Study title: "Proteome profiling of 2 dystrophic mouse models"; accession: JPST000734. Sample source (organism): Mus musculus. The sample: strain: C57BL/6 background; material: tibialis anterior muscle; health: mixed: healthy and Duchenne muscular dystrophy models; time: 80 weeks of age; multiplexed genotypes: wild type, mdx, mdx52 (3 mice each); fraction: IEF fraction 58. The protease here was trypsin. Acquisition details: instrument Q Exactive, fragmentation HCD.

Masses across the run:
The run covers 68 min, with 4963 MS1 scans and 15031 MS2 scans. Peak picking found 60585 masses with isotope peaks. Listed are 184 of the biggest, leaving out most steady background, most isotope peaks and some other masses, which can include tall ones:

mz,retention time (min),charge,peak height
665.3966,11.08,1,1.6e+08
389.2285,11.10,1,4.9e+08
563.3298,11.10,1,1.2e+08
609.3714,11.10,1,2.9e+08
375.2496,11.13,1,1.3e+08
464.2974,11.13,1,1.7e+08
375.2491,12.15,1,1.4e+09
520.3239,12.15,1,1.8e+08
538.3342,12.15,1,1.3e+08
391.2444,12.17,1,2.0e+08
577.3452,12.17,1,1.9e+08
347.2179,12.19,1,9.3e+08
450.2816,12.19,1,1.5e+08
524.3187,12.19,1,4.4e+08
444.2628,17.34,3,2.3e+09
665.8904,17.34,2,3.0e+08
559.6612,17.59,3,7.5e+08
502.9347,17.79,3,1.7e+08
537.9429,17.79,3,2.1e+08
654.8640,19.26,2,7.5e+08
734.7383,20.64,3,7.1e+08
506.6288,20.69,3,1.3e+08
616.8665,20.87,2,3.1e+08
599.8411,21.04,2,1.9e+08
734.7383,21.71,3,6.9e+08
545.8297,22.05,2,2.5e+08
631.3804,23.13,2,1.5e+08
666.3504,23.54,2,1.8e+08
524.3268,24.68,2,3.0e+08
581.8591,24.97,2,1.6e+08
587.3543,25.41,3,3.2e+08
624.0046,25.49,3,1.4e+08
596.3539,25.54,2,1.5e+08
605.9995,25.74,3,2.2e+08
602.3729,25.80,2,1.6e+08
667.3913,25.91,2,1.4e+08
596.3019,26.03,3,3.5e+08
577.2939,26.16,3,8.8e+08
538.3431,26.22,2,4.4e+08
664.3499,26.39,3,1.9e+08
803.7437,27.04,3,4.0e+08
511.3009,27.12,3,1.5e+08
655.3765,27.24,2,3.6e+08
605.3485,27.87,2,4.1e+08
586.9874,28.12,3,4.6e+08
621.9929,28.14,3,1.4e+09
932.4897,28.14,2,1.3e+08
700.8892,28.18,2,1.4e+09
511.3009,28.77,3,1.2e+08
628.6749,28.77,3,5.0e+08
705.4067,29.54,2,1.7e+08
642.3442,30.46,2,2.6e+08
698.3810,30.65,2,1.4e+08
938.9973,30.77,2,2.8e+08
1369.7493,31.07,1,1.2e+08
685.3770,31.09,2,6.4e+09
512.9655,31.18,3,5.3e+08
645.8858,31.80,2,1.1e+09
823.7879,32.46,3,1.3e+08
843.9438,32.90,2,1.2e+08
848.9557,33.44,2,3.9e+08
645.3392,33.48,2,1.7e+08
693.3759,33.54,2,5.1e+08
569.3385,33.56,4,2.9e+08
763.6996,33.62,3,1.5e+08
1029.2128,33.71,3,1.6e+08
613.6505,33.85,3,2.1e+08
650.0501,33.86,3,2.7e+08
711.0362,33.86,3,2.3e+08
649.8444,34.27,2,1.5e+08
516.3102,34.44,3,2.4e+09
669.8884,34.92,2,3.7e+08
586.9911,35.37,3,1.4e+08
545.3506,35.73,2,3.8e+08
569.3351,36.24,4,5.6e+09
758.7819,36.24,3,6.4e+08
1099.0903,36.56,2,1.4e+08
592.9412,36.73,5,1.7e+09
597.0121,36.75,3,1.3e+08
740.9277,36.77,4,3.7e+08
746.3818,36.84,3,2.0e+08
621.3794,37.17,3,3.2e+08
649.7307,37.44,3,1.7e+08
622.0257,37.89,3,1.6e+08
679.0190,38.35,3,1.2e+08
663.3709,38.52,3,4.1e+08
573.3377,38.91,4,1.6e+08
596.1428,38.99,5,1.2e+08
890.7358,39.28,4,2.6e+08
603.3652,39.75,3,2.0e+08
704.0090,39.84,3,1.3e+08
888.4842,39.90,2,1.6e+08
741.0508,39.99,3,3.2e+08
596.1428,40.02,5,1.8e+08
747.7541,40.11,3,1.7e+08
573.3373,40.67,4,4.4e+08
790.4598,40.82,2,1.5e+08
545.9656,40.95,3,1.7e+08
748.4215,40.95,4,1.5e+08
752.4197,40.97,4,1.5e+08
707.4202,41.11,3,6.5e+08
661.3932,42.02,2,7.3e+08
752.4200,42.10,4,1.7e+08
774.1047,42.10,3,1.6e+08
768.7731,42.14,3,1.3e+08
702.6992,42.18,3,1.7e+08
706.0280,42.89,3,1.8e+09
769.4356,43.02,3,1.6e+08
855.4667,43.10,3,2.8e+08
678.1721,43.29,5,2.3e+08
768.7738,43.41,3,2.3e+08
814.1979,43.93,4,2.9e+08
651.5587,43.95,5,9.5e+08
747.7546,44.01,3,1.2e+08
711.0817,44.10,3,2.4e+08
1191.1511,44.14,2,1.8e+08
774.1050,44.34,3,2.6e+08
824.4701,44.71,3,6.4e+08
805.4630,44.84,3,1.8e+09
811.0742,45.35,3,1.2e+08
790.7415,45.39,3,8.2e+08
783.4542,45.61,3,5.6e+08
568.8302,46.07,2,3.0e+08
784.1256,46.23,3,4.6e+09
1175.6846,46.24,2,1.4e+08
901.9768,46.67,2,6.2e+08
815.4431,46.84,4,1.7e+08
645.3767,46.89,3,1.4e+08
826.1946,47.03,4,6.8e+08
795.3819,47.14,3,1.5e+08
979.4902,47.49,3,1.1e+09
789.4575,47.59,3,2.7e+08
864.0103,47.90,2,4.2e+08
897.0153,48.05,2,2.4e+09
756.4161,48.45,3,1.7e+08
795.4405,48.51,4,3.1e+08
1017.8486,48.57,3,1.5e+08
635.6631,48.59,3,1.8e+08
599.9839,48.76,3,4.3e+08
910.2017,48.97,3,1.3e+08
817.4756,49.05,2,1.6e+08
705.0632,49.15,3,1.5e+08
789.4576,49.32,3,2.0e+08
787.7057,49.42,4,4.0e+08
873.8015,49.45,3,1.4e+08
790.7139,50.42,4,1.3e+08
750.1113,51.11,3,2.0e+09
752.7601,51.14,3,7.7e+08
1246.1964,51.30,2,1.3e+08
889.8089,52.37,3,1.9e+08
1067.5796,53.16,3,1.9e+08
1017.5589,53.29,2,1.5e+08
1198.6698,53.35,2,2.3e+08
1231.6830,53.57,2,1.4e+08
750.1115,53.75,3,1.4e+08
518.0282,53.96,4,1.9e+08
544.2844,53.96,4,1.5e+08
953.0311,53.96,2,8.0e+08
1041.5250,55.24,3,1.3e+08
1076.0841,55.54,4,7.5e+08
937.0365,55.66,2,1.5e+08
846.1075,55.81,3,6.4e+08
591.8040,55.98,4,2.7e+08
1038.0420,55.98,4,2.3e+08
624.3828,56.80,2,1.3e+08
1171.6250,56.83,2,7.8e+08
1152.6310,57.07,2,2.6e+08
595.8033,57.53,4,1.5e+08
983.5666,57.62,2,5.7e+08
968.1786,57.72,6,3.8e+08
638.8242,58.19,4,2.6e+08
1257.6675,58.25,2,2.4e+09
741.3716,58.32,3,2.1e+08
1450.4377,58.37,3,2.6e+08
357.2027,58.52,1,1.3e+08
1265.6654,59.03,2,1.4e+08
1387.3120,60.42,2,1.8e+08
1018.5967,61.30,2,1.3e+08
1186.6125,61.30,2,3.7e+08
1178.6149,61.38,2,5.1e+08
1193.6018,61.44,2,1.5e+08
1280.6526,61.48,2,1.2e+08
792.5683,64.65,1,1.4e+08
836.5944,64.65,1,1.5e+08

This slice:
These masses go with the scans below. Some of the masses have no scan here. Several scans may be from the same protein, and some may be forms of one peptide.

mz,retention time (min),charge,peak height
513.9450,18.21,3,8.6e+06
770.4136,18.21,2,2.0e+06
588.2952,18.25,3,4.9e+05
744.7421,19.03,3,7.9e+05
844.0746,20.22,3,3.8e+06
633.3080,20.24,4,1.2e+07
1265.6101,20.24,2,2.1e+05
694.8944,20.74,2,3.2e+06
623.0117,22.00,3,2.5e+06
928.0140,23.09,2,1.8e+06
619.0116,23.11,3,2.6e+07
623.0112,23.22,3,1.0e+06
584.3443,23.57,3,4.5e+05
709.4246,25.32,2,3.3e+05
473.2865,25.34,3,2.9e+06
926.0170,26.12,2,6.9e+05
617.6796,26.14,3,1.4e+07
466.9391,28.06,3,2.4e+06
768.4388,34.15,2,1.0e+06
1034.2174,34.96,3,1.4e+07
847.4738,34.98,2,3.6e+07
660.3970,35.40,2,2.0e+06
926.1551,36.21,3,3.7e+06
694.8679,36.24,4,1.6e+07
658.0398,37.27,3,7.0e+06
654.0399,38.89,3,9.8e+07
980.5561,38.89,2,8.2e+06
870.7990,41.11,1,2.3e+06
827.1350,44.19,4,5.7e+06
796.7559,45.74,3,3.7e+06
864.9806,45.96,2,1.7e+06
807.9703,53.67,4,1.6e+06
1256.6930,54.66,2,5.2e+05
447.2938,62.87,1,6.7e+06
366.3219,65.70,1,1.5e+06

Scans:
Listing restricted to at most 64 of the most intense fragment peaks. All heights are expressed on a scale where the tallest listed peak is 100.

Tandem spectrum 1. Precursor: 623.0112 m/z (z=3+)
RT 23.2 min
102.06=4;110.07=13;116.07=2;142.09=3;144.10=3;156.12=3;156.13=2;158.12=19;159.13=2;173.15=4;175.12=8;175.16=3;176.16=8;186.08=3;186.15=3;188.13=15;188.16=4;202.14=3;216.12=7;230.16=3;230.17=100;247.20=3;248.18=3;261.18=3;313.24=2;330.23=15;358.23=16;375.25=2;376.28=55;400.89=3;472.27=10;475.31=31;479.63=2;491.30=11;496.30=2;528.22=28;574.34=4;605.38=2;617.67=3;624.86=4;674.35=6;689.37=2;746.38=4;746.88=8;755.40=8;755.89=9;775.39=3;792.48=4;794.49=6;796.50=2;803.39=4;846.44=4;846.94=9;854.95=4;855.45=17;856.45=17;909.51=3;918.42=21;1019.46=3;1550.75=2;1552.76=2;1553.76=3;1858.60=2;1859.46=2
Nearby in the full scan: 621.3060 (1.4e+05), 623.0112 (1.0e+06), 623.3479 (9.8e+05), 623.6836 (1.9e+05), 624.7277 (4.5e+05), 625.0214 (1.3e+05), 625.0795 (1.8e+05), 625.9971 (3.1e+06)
Top candidate: [TMT6plex]-QNW[Oxidation]EDTK[TMT6plex]DK[TMT6plex]
Match confidence: probable
Fragment ions:
- 230.17: cleaved tag
- 376.28: y1
- 475.31: y4^2+
- 918.42: b5
- 358.23: b1
- 330.23: a1
- 491.30: y2
- 472.27: b2
- 746.88: y8-NH3^2+
- 755.40: y8^2+
- 674.35: b3
- 746.38: b8^2+
- 102.06: imm. E
- 574.34: int(DTK[TMT6plex])
- 803.39: b4
- 775.39: a4
- 1019.46: b6
- 689.37: y7-H2O^2+

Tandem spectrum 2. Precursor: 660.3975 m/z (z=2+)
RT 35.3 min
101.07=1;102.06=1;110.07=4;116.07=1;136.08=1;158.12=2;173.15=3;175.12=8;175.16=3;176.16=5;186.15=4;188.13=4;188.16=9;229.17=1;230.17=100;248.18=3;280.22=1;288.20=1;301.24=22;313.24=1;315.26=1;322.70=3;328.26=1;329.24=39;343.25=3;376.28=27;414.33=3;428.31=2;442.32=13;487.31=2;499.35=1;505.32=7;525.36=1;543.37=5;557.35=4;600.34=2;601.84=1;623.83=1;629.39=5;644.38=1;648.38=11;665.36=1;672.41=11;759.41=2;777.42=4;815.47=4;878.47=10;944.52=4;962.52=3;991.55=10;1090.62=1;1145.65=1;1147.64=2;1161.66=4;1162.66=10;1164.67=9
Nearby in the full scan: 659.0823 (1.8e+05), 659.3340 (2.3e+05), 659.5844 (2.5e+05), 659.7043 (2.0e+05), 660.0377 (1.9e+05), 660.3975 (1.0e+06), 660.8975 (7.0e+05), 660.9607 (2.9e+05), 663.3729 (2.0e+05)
Top candidate: [TMT6plex]-VITEE[Methyl]EK[TMT6plex]
Match confidence: possible
Not ruled out: [TMT6plex]-VLTEE[Methyl]EK[TMT6plex] [possible]
Mass alone cannot separate the I and L versions.
Fragment ions under the best match:
- 230.17: cleaved tag
- 329.24: b1
- 376.28: y1
- 301.24: a1
- 442.32: b2
- 672.41: b4
- 648.38: y3
- 991.55: y6
- 878.47: y5
- 505.32: y2
- 543.37: b3
- 944.52: b6
- 815.47: b5
- 777.42: y4
- 414.33: a2
- 759.41: y4-H2O
- 487.31: y2-H2O
- 102.06: imm. E
- 525.36: b3-H2O

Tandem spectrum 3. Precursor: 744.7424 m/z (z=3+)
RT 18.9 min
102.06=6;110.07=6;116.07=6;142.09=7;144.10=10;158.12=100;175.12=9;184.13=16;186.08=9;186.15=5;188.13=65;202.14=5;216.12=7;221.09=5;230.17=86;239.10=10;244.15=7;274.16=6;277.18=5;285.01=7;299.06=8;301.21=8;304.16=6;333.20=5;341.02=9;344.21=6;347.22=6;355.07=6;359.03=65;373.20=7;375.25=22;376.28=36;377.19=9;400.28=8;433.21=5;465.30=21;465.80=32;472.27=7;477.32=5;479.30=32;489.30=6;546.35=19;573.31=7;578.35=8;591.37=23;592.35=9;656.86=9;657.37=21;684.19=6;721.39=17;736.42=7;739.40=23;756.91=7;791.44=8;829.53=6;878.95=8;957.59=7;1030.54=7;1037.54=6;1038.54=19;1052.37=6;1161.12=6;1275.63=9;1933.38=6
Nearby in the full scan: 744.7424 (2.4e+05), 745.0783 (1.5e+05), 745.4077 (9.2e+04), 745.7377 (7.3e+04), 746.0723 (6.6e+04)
Top candidate: [TMT6plex]-NQK[TMT6plex]QPEEEAENTK[TMT6plex]
Match confidence: confident
Fragment ions:
- 230.17: cleaved tag
- 376.28: y1
- 479.30: b4^2+
- 591.37: y3
- 721.39: b8^2+
- 1275.63: y9
- 592.35: b6^2+
- 656.86: b7^2+
- 791.44: y5
- 472.27: b2
- 756.91: b9^2+
- 957.59: b4
- 829.53: b3
- 102.06: imm. E
- 344.21: b1
- 477.32: y2

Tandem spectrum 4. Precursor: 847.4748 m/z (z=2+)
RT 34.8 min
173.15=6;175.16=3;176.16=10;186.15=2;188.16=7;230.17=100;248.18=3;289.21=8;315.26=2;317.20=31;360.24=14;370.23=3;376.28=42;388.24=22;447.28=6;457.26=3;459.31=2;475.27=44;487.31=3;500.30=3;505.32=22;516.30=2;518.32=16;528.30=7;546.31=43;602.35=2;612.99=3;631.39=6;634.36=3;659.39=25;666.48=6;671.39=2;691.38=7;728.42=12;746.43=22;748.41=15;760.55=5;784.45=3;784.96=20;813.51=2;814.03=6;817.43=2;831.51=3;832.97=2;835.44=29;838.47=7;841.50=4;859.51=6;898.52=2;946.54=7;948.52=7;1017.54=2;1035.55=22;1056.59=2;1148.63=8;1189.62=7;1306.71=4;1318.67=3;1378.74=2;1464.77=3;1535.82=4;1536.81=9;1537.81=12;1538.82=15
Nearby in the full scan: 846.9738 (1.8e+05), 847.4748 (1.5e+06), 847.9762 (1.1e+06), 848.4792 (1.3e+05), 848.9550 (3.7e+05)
Top candidate: [TMT6plex]-SASALSISGGEEK[TMT6plex]
Match confidence: confident
Fragment ions:
- 230.17: cleaved tag
- 475.27: b3
- 546.31: b4
- 376.28: y1
- 317.20: b1
- 835.44: y6
- 659.39: b5
- 505.32: y2
- 746.43: b6
- 1035.55: y8
- 388.24: b2
- 518.32: a4
- 748.41: y5
- 360.24: a2
- 728.42: b6-H2O
- 289.21: a1
- 1148.63: y9
- 948.52: y7
- 528.30: b4-H2O
- 838.47: precursor-H2O^2+
- 691.38: y4
- 946.54: b8
- 1189.62: b11
- 447.28: a3
- 631.39: a5
- 859.51: b7
- 1306.71: y11
- 841.50: b7-H2O
- 487.31: y2-H2O
- 1318.67: b12
- 831.51: a7
- 457.26: b3-H2O
- 634.36: y3
- 370.23: b2-H2O
- 817.43: y6-H2O
- 1017.54: y8-H2O

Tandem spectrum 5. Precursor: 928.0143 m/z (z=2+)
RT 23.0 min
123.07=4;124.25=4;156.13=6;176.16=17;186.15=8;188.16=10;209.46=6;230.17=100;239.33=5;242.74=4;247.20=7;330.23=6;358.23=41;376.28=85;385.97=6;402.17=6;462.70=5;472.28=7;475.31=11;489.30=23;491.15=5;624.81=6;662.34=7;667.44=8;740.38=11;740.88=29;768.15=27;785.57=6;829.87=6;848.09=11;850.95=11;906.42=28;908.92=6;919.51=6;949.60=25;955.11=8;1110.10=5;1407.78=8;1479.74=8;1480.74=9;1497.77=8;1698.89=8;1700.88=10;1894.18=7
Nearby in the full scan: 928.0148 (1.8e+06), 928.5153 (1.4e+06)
Against scan 1, this peptide measures about 12.00 Da lighter. Recurring here: scan 1's b1, b2, y1 and y4^2+. Shifted by that mass, divided by the ion's charge: scan 1's b3 to 662.34, b5 to 906.42, b8^2+ to 740.38.
Top candidate: [TMT6plex]-QNW[Trp->Kynurenin]EDTK[TMT6plex]DK[TMT6plex]
Match confidence: probable
Fragment ions:
- 230.17: cleaved tag
- 376.28: y1
- 358.23: b1
- 740.88: y8-NH3^2+
- 906.42: b5
- 949.60: y4
- 475.31: y4^2+
- 740.38: b8^2+
- 1480.74: y8-NH3
- 1479.74: b8
- 1497.77: y8
- 662.34: b3
- 472.28: b2
- 330.23: a1
- 919.51: precursor-NH3^2+

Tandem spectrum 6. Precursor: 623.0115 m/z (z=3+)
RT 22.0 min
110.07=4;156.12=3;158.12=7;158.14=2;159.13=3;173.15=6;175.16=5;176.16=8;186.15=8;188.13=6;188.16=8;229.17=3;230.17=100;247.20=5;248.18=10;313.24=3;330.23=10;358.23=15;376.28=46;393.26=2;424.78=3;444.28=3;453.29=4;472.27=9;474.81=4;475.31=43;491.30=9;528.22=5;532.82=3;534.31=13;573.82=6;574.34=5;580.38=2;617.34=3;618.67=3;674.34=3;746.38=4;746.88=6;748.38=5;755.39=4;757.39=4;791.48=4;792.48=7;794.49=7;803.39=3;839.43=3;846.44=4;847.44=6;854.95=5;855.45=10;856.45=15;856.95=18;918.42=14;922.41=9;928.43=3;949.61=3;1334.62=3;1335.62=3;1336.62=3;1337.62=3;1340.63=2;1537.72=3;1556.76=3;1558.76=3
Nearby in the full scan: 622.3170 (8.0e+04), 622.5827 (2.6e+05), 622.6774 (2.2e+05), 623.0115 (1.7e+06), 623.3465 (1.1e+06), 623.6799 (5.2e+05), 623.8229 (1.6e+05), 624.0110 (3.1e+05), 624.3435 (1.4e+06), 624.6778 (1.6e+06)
Same precursor as scan 1. Shared peaks include that scan's b2, b3, b4, b5, b8^2+, y1, y2 and y4^2+.
Top candidate: [TMT6plex]-QNW[Oxidation]EDTK[TMT6plex]DK[TMT6plex]
Match confidence: probable
Fragment ions:
- 230.17: cleaved tag
- 376.28: y1
- 475.31: y4^2+
- 358.23: b1
- 918.42: b5
- 330.23: a1
- 491.30: y2
- 472.27: b2
- 746.88: b8^2+ iso1
- 746.38: b8^2+
- 803.39: b4
- 532.82: y5^2+
- 674.34: b3
- 424.78: y3^2+
- 444.28: a2
- 949.61: y4
- 617.34: precursor-NH3^3+

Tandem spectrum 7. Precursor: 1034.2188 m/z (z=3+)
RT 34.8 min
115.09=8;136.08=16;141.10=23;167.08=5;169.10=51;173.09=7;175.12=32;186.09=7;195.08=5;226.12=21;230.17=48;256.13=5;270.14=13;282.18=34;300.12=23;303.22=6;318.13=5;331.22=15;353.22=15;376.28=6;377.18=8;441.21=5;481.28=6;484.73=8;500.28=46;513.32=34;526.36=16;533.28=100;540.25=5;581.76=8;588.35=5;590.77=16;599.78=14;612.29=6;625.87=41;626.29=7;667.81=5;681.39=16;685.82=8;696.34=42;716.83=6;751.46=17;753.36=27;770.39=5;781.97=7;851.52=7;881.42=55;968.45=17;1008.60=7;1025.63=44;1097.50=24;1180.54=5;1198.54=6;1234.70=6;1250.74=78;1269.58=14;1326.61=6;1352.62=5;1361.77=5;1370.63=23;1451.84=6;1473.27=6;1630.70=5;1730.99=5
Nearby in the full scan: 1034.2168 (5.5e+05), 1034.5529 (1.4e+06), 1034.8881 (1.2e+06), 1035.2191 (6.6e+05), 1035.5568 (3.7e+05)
Top candidate: [TMT6plex]-TSDYGQSETATPALAQPQPAK[TMT6plex]PVER
Match confidence: confident
Fragment ions:
- 533.28: b3
- 1250.74: y9
- 881.42: b6
- 169.10: int(PA)
- 230.17: cleaved tag
- 500.28: y4
- 1025.63: y7
- 696.34: b4
- 625.87: y9^2+
- 513.32: y7^2+
- 282.18: int(PAL)
- 175.12: y1
- 753.36: b5
- 1097.50: b8
- 1370.63: b11
- 300.12: int(SET-H2O)
- 141.10: int(PA-CO)
- 226.12: int(QP)
- 751.46: int(PQPAK[TMT6plex])
- 968.45: b7
- 526.36: int(PAK[TMT6plex])
- 681.39: y10-NH3^2+
- 136.08: imm. Y
- 331.22: b1
- 353.22: int(PALA)
- 1269.58: b10
- 270.14: int(ATP)
- 851.52: int(PAK[TMT6plex]PVE)
- 173.09: int(TA)
- 781.97: y12^2+
- 186.09: int(GQ)
- 1008.60: y7-NH3
- 481.28: int(PALAQ)
- 303.22: a1
- 1198.54: b9
- 1180.54: b9-H2O
- 1352.62: b11-H2O
- 1361.77: y10-NH3
- 318.13: int(SET)

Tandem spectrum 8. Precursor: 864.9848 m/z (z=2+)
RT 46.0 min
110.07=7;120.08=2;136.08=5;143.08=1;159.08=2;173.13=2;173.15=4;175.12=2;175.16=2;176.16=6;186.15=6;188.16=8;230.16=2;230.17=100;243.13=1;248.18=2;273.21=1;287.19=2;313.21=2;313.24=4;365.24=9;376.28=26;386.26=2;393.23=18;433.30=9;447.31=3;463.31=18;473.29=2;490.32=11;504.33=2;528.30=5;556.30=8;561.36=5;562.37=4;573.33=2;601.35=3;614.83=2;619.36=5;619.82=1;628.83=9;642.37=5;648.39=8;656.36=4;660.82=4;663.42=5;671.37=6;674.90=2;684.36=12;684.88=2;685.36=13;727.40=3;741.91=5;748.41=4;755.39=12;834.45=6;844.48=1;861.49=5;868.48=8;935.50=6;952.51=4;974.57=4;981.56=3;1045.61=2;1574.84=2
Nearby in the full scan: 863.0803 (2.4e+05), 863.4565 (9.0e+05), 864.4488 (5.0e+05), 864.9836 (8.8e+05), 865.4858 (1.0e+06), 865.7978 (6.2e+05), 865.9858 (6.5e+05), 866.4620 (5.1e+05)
Top candidate: [TMT6plex]-YYQAILEENK[TMT6plex]
Match confidence: confident
Fragment ions:
- 230.17: cleaved tag
- 376.28: y1
- 393.23: b1
- 755.39: b4
- 684.36: b3
- 490.32: y2
- 365.24: a1
- 868.48: b5
- 556.30: b2
- 861.49: y5
- 136.08: imm. Y
- 528.30: a2
- 619.36: y3
- 748.41: y4
- 656.36: a3
- 974.57: y6
- 601.35: y3-H2O
- 981.56: b6
- 727.40: a4
- 1045.61: y7
- 473.29: y2-NH3

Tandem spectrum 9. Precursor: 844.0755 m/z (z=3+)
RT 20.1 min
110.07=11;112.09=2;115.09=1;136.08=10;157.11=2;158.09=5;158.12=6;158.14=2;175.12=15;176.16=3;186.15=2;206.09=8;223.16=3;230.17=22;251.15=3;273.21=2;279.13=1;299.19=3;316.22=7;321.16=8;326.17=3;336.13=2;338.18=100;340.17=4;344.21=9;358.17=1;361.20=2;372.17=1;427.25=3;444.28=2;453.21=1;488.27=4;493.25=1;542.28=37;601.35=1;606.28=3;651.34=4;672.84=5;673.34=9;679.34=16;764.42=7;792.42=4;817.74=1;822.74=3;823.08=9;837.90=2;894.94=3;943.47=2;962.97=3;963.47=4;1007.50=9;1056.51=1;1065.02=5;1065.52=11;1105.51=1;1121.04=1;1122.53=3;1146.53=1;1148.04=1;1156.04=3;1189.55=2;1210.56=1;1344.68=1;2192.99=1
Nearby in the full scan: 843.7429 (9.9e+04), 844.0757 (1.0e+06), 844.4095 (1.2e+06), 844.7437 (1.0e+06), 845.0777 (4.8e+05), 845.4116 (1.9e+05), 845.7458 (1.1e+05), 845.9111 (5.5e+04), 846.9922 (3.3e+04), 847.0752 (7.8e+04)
Top candidate: [TMT6plex]-NM[Oxidation]N[Deamidated]HIQSDNEYK[TMT6plex]QDYR
Match confidence: probable
Fragment ions:
- 338.18: y2
- 542.28: b3-CH4SO
- 230.17: cleaved tag
- 679.34: b4-CH4SO
- 175.12: y1
- 110.07: imm. H
- 136.08: imm. Y
- 344.21: b1
- 823.08: precursor-CH4SO^3+ iso1
- 321.16: y2-NH3
- 316.22: a1
- 764.42: int(NEYK[TMT6plex])
- 672.84: y8^2+
- 158.09: y1-NH3
- 963.47: y13^2+ iso1
- 792.42: b5-CH4SO
- 606.28: b3
- 1122.53: b8-CH4SO
- 251.15: int(HI)
- 962.97: y13^2+
- 822.74: precursor-CH4SO^3+
- 427.25: b2-CH4SO
- 223.16: int(HI-CO)
- 112.09: imm. R-NH3
- 157.11: y1-H2O
- 837.90: y11^2+
- 453.21: y3
- 601.35: int(K[TMT6plex]QD)
- 372.17: b4^2+
- 1344.68: y8

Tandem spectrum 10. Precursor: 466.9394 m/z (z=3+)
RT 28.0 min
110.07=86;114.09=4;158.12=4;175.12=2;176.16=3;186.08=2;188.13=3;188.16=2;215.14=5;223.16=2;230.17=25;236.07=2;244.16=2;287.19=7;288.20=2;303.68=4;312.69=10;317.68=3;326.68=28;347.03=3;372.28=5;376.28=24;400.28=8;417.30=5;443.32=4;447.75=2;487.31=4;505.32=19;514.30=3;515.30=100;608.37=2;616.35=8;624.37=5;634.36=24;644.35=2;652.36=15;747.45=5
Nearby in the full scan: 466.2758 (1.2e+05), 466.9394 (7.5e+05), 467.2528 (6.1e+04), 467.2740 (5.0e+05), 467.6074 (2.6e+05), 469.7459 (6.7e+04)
Top candidate: [TMT6plex]-GLDHLEEK[TMT6plex]
Match confidence: confident
Fragment ions:
- 515.30: b3
- 110.07: imm. H
- 326.68: b4^2+
- 230.17: cleaved tag
- 376.28: y1
- 634.36: y3
- 505.32: y2
- 652.36: b4
- 400.28: b2
- 616.35: y3-H2O
- 287.19: b1
- 624.37: a4
- 747.45: y4
- 372.28: a2
- 487.31: a3
- 447.75: b6^2+
- 244.16: y2-H2O^2+

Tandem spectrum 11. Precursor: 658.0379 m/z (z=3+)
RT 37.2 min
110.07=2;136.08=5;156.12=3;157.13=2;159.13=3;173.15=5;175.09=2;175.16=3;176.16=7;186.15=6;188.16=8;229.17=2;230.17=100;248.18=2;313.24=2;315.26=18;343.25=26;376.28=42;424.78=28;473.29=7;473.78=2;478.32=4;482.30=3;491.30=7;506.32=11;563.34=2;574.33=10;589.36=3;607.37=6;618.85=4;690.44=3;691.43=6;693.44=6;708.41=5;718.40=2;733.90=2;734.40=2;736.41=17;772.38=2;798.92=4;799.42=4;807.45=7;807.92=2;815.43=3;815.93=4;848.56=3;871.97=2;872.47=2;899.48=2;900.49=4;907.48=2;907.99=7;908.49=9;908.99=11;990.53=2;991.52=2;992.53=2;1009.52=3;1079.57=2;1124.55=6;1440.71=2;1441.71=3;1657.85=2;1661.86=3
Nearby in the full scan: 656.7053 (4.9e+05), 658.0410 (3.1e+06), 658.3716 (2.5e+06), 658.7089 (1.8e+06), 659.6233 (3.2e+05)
Top candidate: [TMT6plex]-LYTEAW[Oxidation]DK[TMT6plex]DK[TMT6plex]
Match confidence: probable
Fragment ions:
- 230.17: cleaved tag
- 376.28: y1
- 424.78: y3^2+
- 343.25: b1
- 315.26: a1
- 736.41: b4
- 506.32: b2
- 574.33: y5-H2O^2+
- 491.30: y2
- 807.45: b5
- 473.29: y2-H2O
- 607.37: b3
- 1124.55: b7
- 708.41: a4
- 136.08: imm. Y
- 618.85: y6^2+
- 478.32: a2
- 799.42: b9^2+ iso1
- 815.93: y9^2+ iso1
- 798.92: b9^2+
- 848.56: y3
- 815.43: y9^2+
- 589.36: b3-H2O
- 482.30: y4^2+
- 1009.52: b6
- 734.40: y8^2+ iso1
- 718.40: b4-H2O
- 473.78: y4-NH3^2+
- 733.90: y8^2+

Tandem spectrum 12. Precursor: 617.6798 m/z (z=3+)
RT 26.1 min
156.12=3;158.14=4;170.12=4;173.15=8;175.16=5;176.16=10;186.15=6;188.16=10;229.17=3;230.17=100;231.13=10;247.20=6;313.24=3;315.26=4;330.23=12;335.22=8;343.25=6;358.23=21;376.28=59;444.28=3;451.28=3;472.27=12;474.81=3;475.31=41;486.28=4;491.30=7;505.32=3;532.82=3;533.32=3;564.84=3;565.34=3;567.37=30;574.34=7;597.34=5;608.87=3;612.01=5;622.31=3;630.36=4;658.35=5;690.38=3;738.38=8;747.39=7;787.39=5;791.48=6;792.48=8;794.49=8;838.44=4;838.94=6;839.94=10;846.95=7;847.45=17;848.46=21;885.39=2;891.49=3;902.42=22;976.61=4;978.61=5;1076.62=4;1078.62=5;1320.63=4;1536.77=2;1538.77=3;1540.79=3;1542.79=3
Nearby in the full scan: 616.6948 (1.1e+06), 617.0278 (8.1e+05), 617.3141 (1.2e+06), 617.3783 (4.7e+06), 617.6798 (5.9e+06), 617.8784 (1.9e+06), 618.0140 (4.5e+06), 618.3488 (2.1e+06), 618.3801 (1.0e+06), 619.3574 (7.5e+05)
Relative to scan 5, this peptide measures about 4.00 Da lighter. The peaks in common include that scan's b1, b2, y1 and y4^2+. Moved by the same mass, divided by the ion's charge: that scan's b3 to 658.35, b5 to 902.42, b8^2+ to 738.38.
Top candidate: [TMT6plex]-QNWEDTK[TMT6plex]DK[TMT6plex]
Match confidence: confident
Fragment ions:
- 230.17: cleaved tag
- 376.28: y1
- 475.31: y4^2+
- 902.42: b5
- 358.23: b1
- 330.23: a1
- 472.27: b2
- 738.38: b8^2+
- 574.34: int(DTK[TMT6plex])
- 491.30: y2
- 658.35: b3
- 597.34: y6^2+
- 787.39: b4
- 612.01: precursor-NH3^3+
- 630.36: a3
- 690.38: y7^2+
- 533.32: y5^2+ iso1
- 444.28: a2
- 532.82: y5^2+
- 885.39: b5-NH3

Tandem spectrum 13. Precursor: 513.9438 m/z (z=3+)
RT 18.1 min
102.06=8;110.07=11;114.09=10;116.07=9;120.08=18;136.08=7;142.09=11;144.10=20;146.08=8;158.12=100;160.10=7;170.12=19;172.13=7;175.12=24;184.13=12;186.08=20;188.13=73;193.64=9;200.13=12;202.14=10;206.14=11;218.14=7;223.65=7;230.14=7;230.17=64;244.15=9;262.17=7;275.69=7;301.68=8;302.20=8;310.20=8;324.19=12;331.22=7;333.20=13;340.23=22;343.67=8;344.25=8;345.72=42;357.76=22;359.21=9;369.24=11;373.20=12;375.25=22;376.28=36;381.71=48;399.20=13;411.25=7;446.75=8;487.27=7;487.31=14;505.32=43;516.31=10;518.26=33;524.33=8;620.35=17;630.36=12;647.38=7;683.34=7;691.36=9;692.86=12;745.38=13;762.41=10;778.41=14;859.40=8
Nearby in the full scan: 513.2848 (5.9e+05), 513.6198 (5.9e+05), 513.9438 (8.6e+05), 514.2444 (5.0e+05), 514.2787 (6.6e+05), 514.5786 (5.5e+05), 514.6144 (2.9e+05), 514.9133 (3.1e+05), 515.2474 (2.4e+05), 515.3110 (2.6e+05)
Top candidate: [TMT6plex]-RFNDGTDEK[TMT6plex]
Match confidence: confident
Fragment ions:
- 230.17: cleaved tag
- 381.71: b4^2+
- 505.32: y2
- 376.28: y1
- 518.26: b7^2+
- 120.08: imm. F
- 620.35: y3
- 487.31: y2-H2O
- 778.41: y5
- 745.38: b4-NH3
- 324.19: b3^2+
- 373.20: b4-NH3^2+
- 630.36: b3-NH3
- 516.31: b2-NH3
- 762.41: b4
- 193.64: b1^2+
- 102.06: imm. E
- 647.38: b3

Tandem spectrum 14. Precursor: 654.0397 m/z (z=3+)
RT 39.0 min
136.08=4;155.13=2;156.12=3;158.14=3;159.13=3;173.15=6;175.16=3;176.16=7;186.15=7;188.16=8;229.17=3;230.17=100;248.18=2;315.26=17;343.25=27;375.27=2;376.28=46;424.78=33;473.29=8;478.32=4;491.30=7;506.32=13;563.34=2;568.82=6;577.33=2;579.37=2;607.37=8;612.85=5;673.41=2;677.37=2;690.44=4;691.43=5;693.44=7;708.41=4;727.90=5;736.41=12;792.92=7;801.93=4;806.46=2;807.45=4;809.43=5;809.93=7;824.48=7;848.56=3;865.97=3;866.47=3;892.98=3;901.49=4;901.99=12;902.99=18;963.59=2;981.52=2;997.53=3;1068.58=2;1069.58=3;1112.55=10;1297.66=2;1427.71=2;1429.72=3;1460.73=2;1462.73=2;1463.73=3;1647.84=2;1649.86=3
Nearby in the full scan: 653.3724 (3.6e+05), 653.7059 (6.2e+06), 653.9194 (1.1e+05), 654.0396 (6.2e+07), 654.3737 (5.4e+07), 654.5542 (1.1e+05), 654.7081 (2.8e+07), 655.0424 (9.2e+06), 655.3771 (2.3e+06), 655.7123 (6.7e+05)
Against scan 11, the neutral mass is about 11.99 Da lighter. Shared peaks include scan 11's b2, b3, b4, b5, y1, y2, y3 and y3^2+. Moved by the same mass, divided by the ion's charge: that scan's b6 to 997.53, b7 to 1112.55, b9^2+ to 792.92, y6^2+ to 612.85, y8^2+ to 727.90.
Top candidate: [TMT6plex]-LYTEAW[Trp->Kynurenin]DK[TMT6plex]DK[TMT6plex]
Match confidence: probable
Fragment ions:
- 230.17: cleaved tag
- 376.28: y1
- 424.78: y3^2+
- 343.25: b1
- 315.26: a1
- 506.32: b2
- 736.41: b4
- 1112.55: b7
- 473.29: y2-H2O
- 607.37: b3
- 809.93: y9^2+ iso1
- 491.30: y2
- 792.92: b9^2+
- 568.82: y5-NH3^2+
- 612.85: y6^2+
- 809.43: y9^2+
- 727.90: y8^2+
- 807.45: b5
- 136.08: imm. Y
- 478.32: a2
- 708.41: a4
- 848.56: y3
- 997.53: b6
- 577.33: y5^2+
- 677.37: y7^2+
- 963.59: y4
- 579.37: a3

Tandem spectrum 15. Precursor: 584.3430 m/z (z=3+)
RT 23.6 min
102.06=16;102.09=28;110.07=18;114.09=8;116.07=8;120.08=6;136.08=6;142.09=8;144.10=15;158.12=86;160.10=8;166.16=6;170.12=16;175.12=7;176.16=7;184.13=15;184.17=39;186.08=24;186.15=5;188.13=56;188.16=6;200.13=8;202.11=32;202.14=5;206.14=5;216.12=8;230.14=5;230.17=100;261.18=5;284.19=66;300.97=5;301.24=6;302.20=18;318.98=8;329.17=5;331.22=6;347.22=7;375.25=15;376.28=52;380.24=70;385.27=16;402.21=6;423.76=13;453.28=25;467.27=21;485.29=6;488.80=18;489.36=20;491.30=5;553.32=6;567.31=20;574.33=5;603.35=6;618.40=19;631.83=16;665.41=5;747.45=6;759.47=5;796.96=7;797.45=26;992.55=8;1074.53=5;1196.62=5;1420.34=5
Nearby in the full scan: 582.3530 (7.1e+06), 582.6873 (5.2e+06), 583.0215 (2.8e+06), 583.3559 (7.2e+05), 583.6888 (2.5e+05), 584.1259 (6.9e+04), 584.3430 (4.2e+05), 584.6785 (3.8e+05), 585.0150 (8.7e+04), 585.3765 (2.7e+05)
Top candidate: [TMT6plex]-K[TMT6plex]GDSSAEELK[TMT6plex]
Match confidence: confident
Fragment ions:
- 230.17: cleaved tag
- 380.24: b3^2+
- 376.28: y1
- 467.27: b5^2+
- 489.36: y2
- 567.31: b7^2+
- 618.40: y3
- 102.06: imm. E
- 631.83: b8^2+
- 423.76: b4^2+
- 992.55: y7
- 747.45: y4
- 759.47: b3

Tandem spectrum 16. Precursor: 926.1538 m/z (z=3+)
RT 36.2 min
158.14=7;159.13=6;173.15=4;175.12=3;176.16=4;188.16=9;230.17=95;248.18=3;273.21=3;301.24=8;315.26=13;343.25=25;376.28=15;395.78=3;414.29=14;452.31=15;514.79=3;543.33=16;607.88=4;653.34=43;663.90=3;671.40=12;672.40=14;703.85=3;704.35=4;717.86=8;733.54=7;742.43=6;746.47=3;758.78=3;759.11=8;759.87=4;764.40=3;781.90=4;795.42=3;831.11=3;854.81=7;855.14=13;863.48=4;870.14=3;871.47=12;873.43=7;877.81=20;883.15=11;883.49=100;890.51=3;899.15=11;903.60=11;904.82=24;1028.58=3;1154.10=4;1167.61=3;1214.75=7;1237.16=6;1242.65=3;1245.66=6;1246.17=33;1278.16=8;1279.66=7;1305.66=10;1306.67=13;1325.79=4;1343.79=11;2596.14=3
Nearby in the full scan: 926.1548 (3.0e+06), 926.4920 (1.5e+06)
Top candidate: [TMT6plex]-LAEQAERYDEM[Oxidation]VESM[Oxidation]K[TMT6plex]K[TMT6plex]
Match confidence: confident
Fragment ions:
- 230.17: cleaved tag
- 653.34: b9^2+
- 343.25: b1
- 904.82: precursor-CH4SO^3+
- 543.33: b3
- 376.28: y1
- 414.29: b2
- 315.26: a1
- 1306.67: b9 iso1
- 871.47: b6
- 671.40: b4
- 903.60: y4-CH4SO
- 1305.66: b9
- 717.86: b10^2+
- 733.54: y2
- 742.43: b5

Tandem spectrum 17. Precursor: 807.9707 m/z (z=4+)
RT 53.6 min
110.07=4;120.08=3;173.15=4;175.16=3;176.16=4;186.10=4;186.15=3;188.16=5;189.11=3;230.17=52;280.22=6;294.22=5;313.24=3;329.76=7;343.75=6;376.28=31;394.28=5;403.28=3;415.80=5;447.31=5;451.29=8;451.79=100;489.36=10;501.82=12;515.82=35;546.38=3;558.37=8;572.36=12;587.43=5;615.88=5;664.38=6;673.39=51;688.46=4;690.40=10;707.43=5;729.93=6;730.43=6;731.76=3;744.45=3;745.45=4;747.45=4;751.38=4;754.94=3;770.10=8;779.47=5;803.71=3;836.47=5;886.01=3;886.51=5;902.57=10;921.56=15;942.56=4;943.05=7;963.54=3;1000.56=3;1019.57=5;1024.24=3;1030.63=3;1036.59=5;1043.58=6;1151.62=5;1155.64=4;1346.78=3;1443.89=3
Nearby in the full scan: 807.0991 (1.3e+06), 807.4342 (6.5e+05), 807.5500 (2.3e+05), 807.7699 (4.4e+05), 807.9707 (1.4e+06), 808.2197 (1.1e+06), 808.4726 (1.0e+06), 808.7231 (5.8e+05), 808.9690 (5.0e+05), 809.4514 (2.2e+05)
Top candidate: [TMT6plex]-K[TMT6plex]VTDQISDIVYK[TMT6plex]DDLTW[Dioxidation]LK[TMT6plex]
Match confidence: probable
Fragment ions:
- 451.79: b4^2+
- 230.17: cleaved tag
- 673.39: b8^2+
- 515.82: b5^2+
- 376.28: y1
- 921.56: y5
- 572.36: b6^2+
- 489.36: y2
- 902.57: b4
- 690.40: y3-NH3
- 770.10: b14^3+
- 943.05: y11^2+ iso1
- 1043.58: y13^2+
- 664.38: b8-H2O^2+
- 730.43: b9^2+ iso1
- 343.75: b2^2+
- 729.93: b9^2+
- 836.47: y9^2+
- 394.28: b3^2+
- 1036.59: y6
- 294.22: b1^2+
- 707.43: y3
- 587.43: b1
- 615.88: b7^2+
- 1151.62: y7
- 886.51: y10^2+ iso1
- 779.47: b10^2+
- 1155.64: y15-NH3^2+
- 942.56: y11^2+
- 751.38: int(YK[TMT6plex]DD)
- 1030.63: b5
- 886.01: y10^2+
- 754.94: y8^2+
- 731.76: b13^3+
- 803.71: precursor-NH3^4+

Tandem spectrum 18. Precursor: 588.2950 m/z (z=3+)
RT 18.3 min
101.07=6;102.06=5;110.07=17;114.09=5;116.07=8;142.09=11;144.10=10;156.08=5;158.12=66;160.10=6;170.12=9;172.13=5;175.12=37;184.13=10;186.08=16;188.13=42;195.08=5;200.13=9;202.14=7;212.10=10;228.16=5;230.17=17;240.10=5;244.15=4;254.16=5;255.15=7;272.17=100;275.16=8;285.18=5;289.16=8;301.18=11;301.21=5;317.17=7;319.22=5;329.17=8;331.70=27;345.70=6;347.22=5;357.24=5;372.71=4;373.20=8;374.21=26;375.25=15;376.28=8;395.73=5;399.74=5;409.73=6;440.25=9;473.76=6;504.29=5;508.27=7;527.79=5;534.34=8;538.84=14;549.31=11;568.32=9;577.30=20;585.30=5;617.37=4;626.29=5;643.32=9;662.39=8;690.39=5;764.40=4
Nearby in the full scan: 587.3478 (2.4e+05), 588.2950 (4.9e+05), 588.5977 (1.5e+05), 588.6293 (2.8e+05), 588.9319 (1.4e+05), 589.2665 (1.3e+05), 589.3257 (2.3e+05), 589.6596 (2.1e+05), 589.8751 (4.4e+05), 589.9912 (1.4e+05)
Top candidate: [TMT6plex]-GH[Oxidation]HIGAQSVEDDPR
Match confidence: likely
Fragment ions:
- 272.17: y2
- 175.12: y1
- 374.21: b5^2+
- 577.30: b3
- 110.07: imm. H
- 230.17: cleaved tag
- 549.31: a3
- 440.25: b2
- 662.39: a4
- 289.16: b3^2+
- 255.15: y2-NH3
- 508.27: b8-H2O^2+
- 409.73: b6^2+
- 101.07: imm. Q
- 345.70: b4^2+
- 473.76: b7^2+
- 690.39: b4
- 102.06: imm. E
- 254.16: y2-H2O

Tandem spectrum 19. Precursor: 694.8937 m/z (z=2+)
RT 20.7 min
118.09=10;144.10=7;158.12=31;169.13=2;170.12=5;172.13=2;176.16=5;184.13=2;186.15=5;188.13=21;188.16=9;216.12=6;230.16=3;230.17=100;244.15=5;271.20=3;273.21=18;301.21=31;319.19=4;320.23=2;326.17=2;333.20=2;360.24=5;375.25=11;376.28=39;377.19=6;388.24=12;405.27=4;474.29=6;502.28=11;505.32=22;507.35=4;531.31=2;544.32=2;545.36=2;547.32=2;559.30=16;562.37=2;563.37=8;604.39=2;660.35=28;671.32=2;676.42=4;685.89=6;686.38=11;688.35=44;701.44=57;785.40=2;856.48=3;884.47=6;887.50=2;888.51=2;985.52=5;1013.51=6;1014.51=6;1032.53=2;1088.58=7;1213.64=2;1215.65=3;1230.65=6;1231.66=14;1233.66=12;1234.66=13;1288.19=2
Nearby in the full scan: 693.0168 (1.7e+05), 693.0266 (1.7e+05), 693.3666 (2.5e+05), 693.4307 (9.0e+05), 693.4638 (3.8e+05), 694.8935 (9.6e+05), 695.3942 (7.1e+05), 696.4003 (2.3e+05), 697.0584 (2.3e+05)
Top candidate: [TMT6plex]-ASNGEPVEK[TMT6plex]
Match confidence: confident
Fragment ions:
- 230.17: cleaved tag
- 701.44: y4
- 688.35: b5
- 376.28: y1
- 301.21: b1
- 660.35: a5
- 505.32: y2
- 273.21: a1
- 559.30: b4
- 388.24: b2
- 502.28: b3
- 686.38: precursor-NH3^2+
- 1088.58: y8
- 1014.51: b8 iso1
- 685.89: precursor-H2O^2+
- 474.29: a3
- 884.47: b7
- 1013.51: b8
- 985.52: a8
- 360.24: a2
- 856.48: a7
- 785.40: b6
- 671.32: b5-NH3
- 326.17: int(EPV)
- 888.51: y6 iso1
- 887.50: y6
- 604.39: y3
- 531.31: a4

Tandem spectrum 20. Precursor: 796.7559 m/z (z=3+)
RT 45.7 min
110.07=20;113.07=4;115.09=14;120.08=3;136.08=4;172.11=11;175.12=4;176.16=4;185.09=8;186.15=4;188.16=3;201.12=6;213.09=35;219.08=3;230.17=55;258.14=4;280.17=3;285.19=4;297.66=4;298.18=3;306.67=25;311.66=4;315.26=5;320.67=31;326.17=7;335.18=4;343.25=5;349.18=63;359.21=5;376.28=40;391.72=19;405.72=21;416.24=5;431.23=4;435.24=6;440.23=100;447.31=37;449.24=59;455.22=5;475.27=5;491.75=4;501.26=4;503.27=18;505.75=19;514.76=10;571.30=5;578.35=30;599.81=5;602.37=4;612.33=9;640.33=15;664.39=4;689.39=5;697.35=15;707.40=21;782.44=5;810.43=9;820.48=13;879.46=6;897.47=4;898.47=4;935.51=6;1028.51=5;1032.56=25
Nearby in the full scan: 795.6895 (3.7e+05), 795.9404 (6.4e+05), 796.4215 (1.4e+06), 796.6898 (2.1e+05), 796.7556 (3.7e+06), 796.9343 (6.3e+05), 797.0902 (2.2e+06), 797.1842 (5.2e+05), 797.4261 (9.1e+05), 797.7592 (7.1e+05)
Top candidate: [TMT6plex]-EGSHGLSMLGRPDIEMAK[TMT6plex] via the M+2 peak
Match confidence: probable
Fragment ions:
- 440.23: b7-H2O^2+
- 349.18: b5^2+
- 449.24: b7^2+
- 230.17: cleaved tag
- 376.28: y1
- 447.31: y2
- 213.09: int(PD)
- 320.67: b4^2+
- 578.35: y3
- 1032.56: y7
- 707.40: y4
- 405.72: b6^2+
- 110.07: imm. H
- 505.75: b8-H2O^2+
- 503.27: b3
- 697.35: b5
- 640.33: b4
- 820.48: y5
- 514.76: b8^2+
- 612.33: a4
- 810.43: b6
- 185.09: int(PD-CO)
- 326.17: int(PDI)
- 935.51: y6
- 201.12: int(LS)
- 879.46: b7-H2O
- 599.81: b10^2+
- 416.24: b2
- 455.22: int(PDIE)
- 782.44: a6
- 359.21: b1
- 1028.51: b8
- 689.39: y4-H2O
- 475.27: a3
- 571.30: b9^2+
- 898.47: b7 iso1
- 897.47: b7
- 311.66: b4-H2O^2+
- 258.14: int(GLS)
- 219.08: int(SM)

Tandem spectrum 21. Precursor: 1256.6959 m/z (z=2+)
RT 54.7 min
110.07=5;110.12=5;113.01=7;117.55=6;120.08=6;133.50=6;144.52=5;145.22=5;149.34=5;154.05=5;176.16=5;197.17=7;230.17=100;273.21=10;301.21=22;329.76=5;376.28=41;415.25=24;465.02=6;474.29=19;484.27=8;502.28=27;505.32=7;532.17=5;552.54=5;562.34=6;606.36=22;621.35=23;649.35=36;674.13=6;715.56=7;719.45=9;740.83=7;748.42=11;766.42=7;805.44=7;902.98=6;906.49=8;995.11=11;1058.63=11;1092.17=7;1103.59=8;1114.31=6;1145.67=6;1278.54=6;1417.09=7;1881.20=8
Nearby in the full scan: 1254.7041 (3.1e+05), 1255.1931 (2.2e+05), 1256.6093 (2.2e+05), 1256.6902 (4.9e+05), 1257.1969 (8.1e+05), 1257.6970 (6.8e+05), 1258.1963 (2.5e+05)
Top candidate: [TMT6plex]-ANSFVGTAQYVSPELLTEK[TMT6plex]
Match confidence: confident
Fragment ions:
- 230.17: cleaved tag
- 376.28: y1
- 649.35: b4
- 502.28: b3
- 415.25: b2
- 621.35: a4
- 606.36: y3
- 301.21: b1
- 474.29: a3
- 1058.63: y7
- 748.42: b5
- 273.21: a1
- 719.45: y4
- 906.49: b7
- 484.27: b3-H2O
- 505.32: y2
- 805.44: b6
- 120.08: imm. F
- 1145.67: y8

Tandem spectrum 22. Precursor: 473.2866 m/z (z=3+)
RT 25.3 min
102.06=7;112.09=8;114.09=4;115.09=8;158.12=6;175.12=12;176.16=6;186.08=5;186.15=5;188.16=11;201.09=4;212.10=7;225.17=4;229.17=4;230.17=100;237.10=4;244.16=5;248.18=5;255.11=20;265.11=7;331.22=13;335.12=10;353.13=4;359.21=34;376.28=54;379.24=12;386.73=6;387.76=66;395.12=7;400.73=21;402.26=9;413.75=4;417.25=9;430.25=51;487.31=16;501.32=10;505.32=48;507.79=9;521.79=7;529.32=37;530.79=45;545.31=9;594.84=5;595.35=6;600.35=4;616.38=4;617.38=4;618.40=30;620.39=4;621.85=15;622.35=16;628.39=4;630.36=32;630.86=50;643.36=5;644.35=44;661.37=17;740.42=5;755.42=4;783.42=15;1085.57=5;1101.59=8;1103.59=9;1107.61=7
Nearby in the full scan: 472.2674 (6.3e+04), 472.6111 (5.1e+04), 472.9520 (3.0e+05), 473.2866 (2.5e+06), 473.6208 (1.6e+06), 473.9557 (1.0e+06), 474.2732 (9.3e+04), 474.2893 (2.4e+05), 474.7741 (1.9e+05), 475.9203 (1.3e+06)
Top candidate: [TMT6plex]-EAVDRLEK[TMT6plex]
Match confidence: confident
Fragment ions:
- 230.17: cleaved tag
- 387.76: y4^2+
- 376.28: y1
- 430.25: b2
- 505.32: y2
- 644.35: b4
- 529.32: b3
- 359.21: b1
- 618.40: y3
- 400.73: b5^2+
- 487.31: y2-H2O
- 783.42: b5-NH3
- 331.22: a1
- 379.24: y4-NH3^2+
- 501.32: a3
- 402.26: a2
- 112.09: imm. R-NH3
- 102.06: imm. E
- 521.79: b7^2+
- 244.16: y2-H2O^2+

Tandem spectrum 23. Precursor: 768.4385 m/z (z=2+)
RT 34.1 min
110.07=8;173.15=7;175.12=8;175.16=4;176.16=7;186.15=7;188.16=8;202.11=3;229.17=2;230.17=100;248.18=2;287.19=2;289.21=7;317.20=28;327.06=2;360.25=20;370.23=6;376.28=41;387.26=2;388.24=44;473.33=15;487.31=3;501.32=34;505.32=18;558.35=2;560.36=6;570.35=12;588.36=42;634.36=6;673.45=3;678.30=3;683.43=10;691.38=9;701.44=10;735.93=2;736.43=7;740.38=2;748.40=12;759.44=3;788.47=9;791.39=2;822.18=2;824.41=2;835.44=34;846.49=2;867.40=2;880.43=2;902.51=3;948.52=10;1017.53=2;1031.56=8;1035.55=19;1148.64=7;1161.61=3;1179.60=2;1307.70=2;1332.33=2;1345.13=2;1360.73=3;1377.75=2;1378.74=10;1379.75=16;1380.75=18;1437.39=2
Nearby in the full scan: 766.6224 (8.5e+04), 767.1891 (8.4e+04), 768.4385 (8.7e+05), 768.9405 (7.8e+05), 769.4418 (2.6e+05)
Against scan 4, this peptide measures about 158.07 Da lighter. Recurring here: scan 4's y2, y3, y4, y5, y6, y7, y8 and y9. Shifted by that mass: that scan's b5 to 501.32 (b3 here), b6 to 588.36 (b4 here), b7 to 701.44 (b5 here), b8 to 788.47 (b6 here), b11 to 1031.56 (b9 here).
Top candidate: [TMT6plex]-SALSISGGEEK[TMT6plex]
Match confidence: confident
Fragment ions:
- 230.17: cleaved tag
- 388.24: b2
- 588.36: b4
- 376.28: y1
- 835.44: y6
- 501.32: b3
- 317.20: b1
- 360.25: a2
- 1035.55: y8
- 505.32: y2
- 473.33: a3
- 748.40: y5
- 570.35: b4-H2O
- 948.52: y7
- 683.43: b5-H2O
- 701.44: b5
- 691.38: y4
- 788.47: b6
- 1031.56: b9
- 289.21: a1
- 1148.64: y9
- 634.36: y3
- 560.36: a4
- 370.23: b2-H2O
- 673.45: a5
- 759.44: precursor-H2O^2+
- 902.51: b8
- 487.31: y2-H2O
- 1017.53: y8-H2O

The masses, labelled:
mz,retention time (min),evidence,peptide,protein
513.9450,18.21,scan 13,[TMT6plex]-RFNDGTDEK[TMT6plex],Atp5f1a
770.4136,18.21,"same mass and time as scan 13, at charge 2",[TMT6plex]-RFNDGTDEK[TMT6plex],Atp5f1a
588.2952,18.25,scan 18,[TMT6plex]-GH[Oxidation]HIGAQSVEDDPR (uncertain),"Neb, if the peptide is right"
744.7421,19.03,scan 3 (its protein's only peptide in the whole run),[TMT6plex]-NQK[TMT6plex]QPEEEAENTK[TMT6plex],Pcm1 (rests on one peptide)
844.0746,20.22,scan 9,[TMT6plex]-NM[Oxidation]N[Deamidated]HIQSDNEYK[TMT6plex]QDYR,Neb
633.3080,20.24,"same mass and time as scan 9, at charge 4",[TMT6plex]-NM[Oxidation]N[Deamidated]HIQSDNEYK[TMT6plex]QDYR,Neb
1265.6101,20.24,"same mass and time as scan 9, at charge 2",[TMT6plex]-NM[Oxidation]N[Deamidated]HIQSDNEYK[TMT6plex]QDYR,Neb
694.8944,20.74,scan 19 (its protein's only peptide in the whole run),[TMT6plex]-ASNGEPVEK[TMT6plex],Mien1 (rests on one peptide)
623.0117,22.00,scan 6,[TMT6plex]-QNW[Oxidation]EDTK[TMT6plex]DK[TMT6plex],Neb
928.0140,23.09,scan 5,[TMT6plex]-QNW[Trp->Kynurenin]EDTK[TMT6plex]DK[TMT6plex],Neb
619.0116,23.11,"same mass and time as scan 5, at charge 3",[TMT6plex]-QNW[Trp->Kynurenin]EDTK[TMT6plex]DK[TMT6plex],Neb
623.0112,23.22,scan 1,[TMT6plex]-QNW[Oxidation]EDTK[TMT6plex]DK[TMT6plex],Neb
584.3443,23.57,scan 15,[TMT6plex]-K[TMT6plex]GDSSAEELK[TMT6plex],Rpl13
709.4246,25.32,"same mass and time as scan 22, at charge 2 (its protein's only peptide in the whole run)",[TMT6plex]-EAVDRLEK[TMT6plex],Gatc (rests on one peptide)
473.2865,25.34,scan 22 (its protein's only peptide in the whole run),[TMT6plex]-EAVDRLEK[TMT6plex],Gatc (rests on one peptide)
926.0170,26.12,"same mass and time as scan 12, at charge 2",[TMT6plex]-QNWEDTK[TMT6plex]DK[TMT6plex],Neb
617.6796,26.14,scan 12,[TMT6plex]-QNWEDTK[TMT6plex]DK[TMT6plex],Neb
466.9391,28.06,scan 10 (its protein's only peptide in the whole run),[TMT6plex]-GLDHLEEK[TMT6plex],Plin1 (rests on one peptide)
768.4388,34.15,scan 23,[TMT6plex]-SALSISGGEEK[TMT6plex],Neb
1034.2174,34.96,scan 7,[TMT6plex]-TSDYGQSETATPALAQPQPAK[TMT6plex]PVER,Neb
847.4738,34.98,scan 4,[TMT6plex]-SASALSISGGEEK[TMT6plex],Neb
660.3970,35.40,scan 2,[TMT6plex]-VITEE[Methyl]EK[TMT6plex] (I or L uncertain),Rpl13 (or a close relative)
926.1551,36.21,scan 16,[TMT6plex]-LAEQAERYDEM[Oxidation]VESM[Oxidation]K[TMT6plex]K[TMT6plex],Ywhae
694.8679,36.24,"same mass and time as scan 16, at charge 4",[TMT6plex]-LAEQAERYDEM[Oxidation]VESM[Oxidation]K[TMT6plex]K[TMT6plex],Ywhae
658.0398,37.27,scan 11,[TMT6plex]-LYTEAW[Oxidation]DK[TMT6plex]DK[TMT6plex],Neb
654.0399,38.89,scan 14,[TMT6plex]-LYTEAW[Trp->Kynurenin]DK[TMT6plex]DK[TMT6plex],Neb
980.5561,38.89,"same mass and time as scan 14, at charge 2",[TMT6plex]-LYTEAW[Trp->Kynurenin]DK[TMT6plex]DK[TMT6plex],Neb
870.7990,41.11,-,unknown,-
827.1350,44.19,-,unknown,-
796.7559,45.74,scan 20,[TMT6plex]-EGSHGLSMLGRPDIEMAK[TMT6plex] via the M+2 peak,Neb
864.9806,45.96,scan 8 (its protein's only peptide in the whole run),[TMT6plex]-YYQAILEENK[TMT6plex],Ttll12 (rests on one peptide)
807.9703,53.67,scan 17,[TMT6plex]-K[TMT6plex]VTDQISDIVYK[TMT6plex]DDLTW[Dioxidation]LK[TMT6plex],Neb
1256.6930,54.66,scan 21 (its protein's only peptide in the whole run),[TMT6plex]-ANSFVGTAQYVSPELLTEK[TMT6plex],Pdpk1 (rests on one peptide)
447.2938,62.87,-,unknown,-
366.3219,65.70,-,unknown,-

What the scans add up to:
- Scans 1, 4, 5, 6, 7, 9, 11, 12, 14, 17, 20 and 23: 8 peptides of Nebulin (Neb, A0A571BF58). These scans cover residues 39-63, 169-177, 2153-2168, 2960-2969, 5558-5576, 6526-6543 and 7392-7404 of its 7523 residues. Scan 18 may belong here too.
- Scans 2 and 15: 2 peptides of Large ribosomal subunit protein eL13 (Rpl13, P47963). These scans cover residues 136-145 and 168-174 of its 211 residues. 1 of the peptides could also come from a close relative.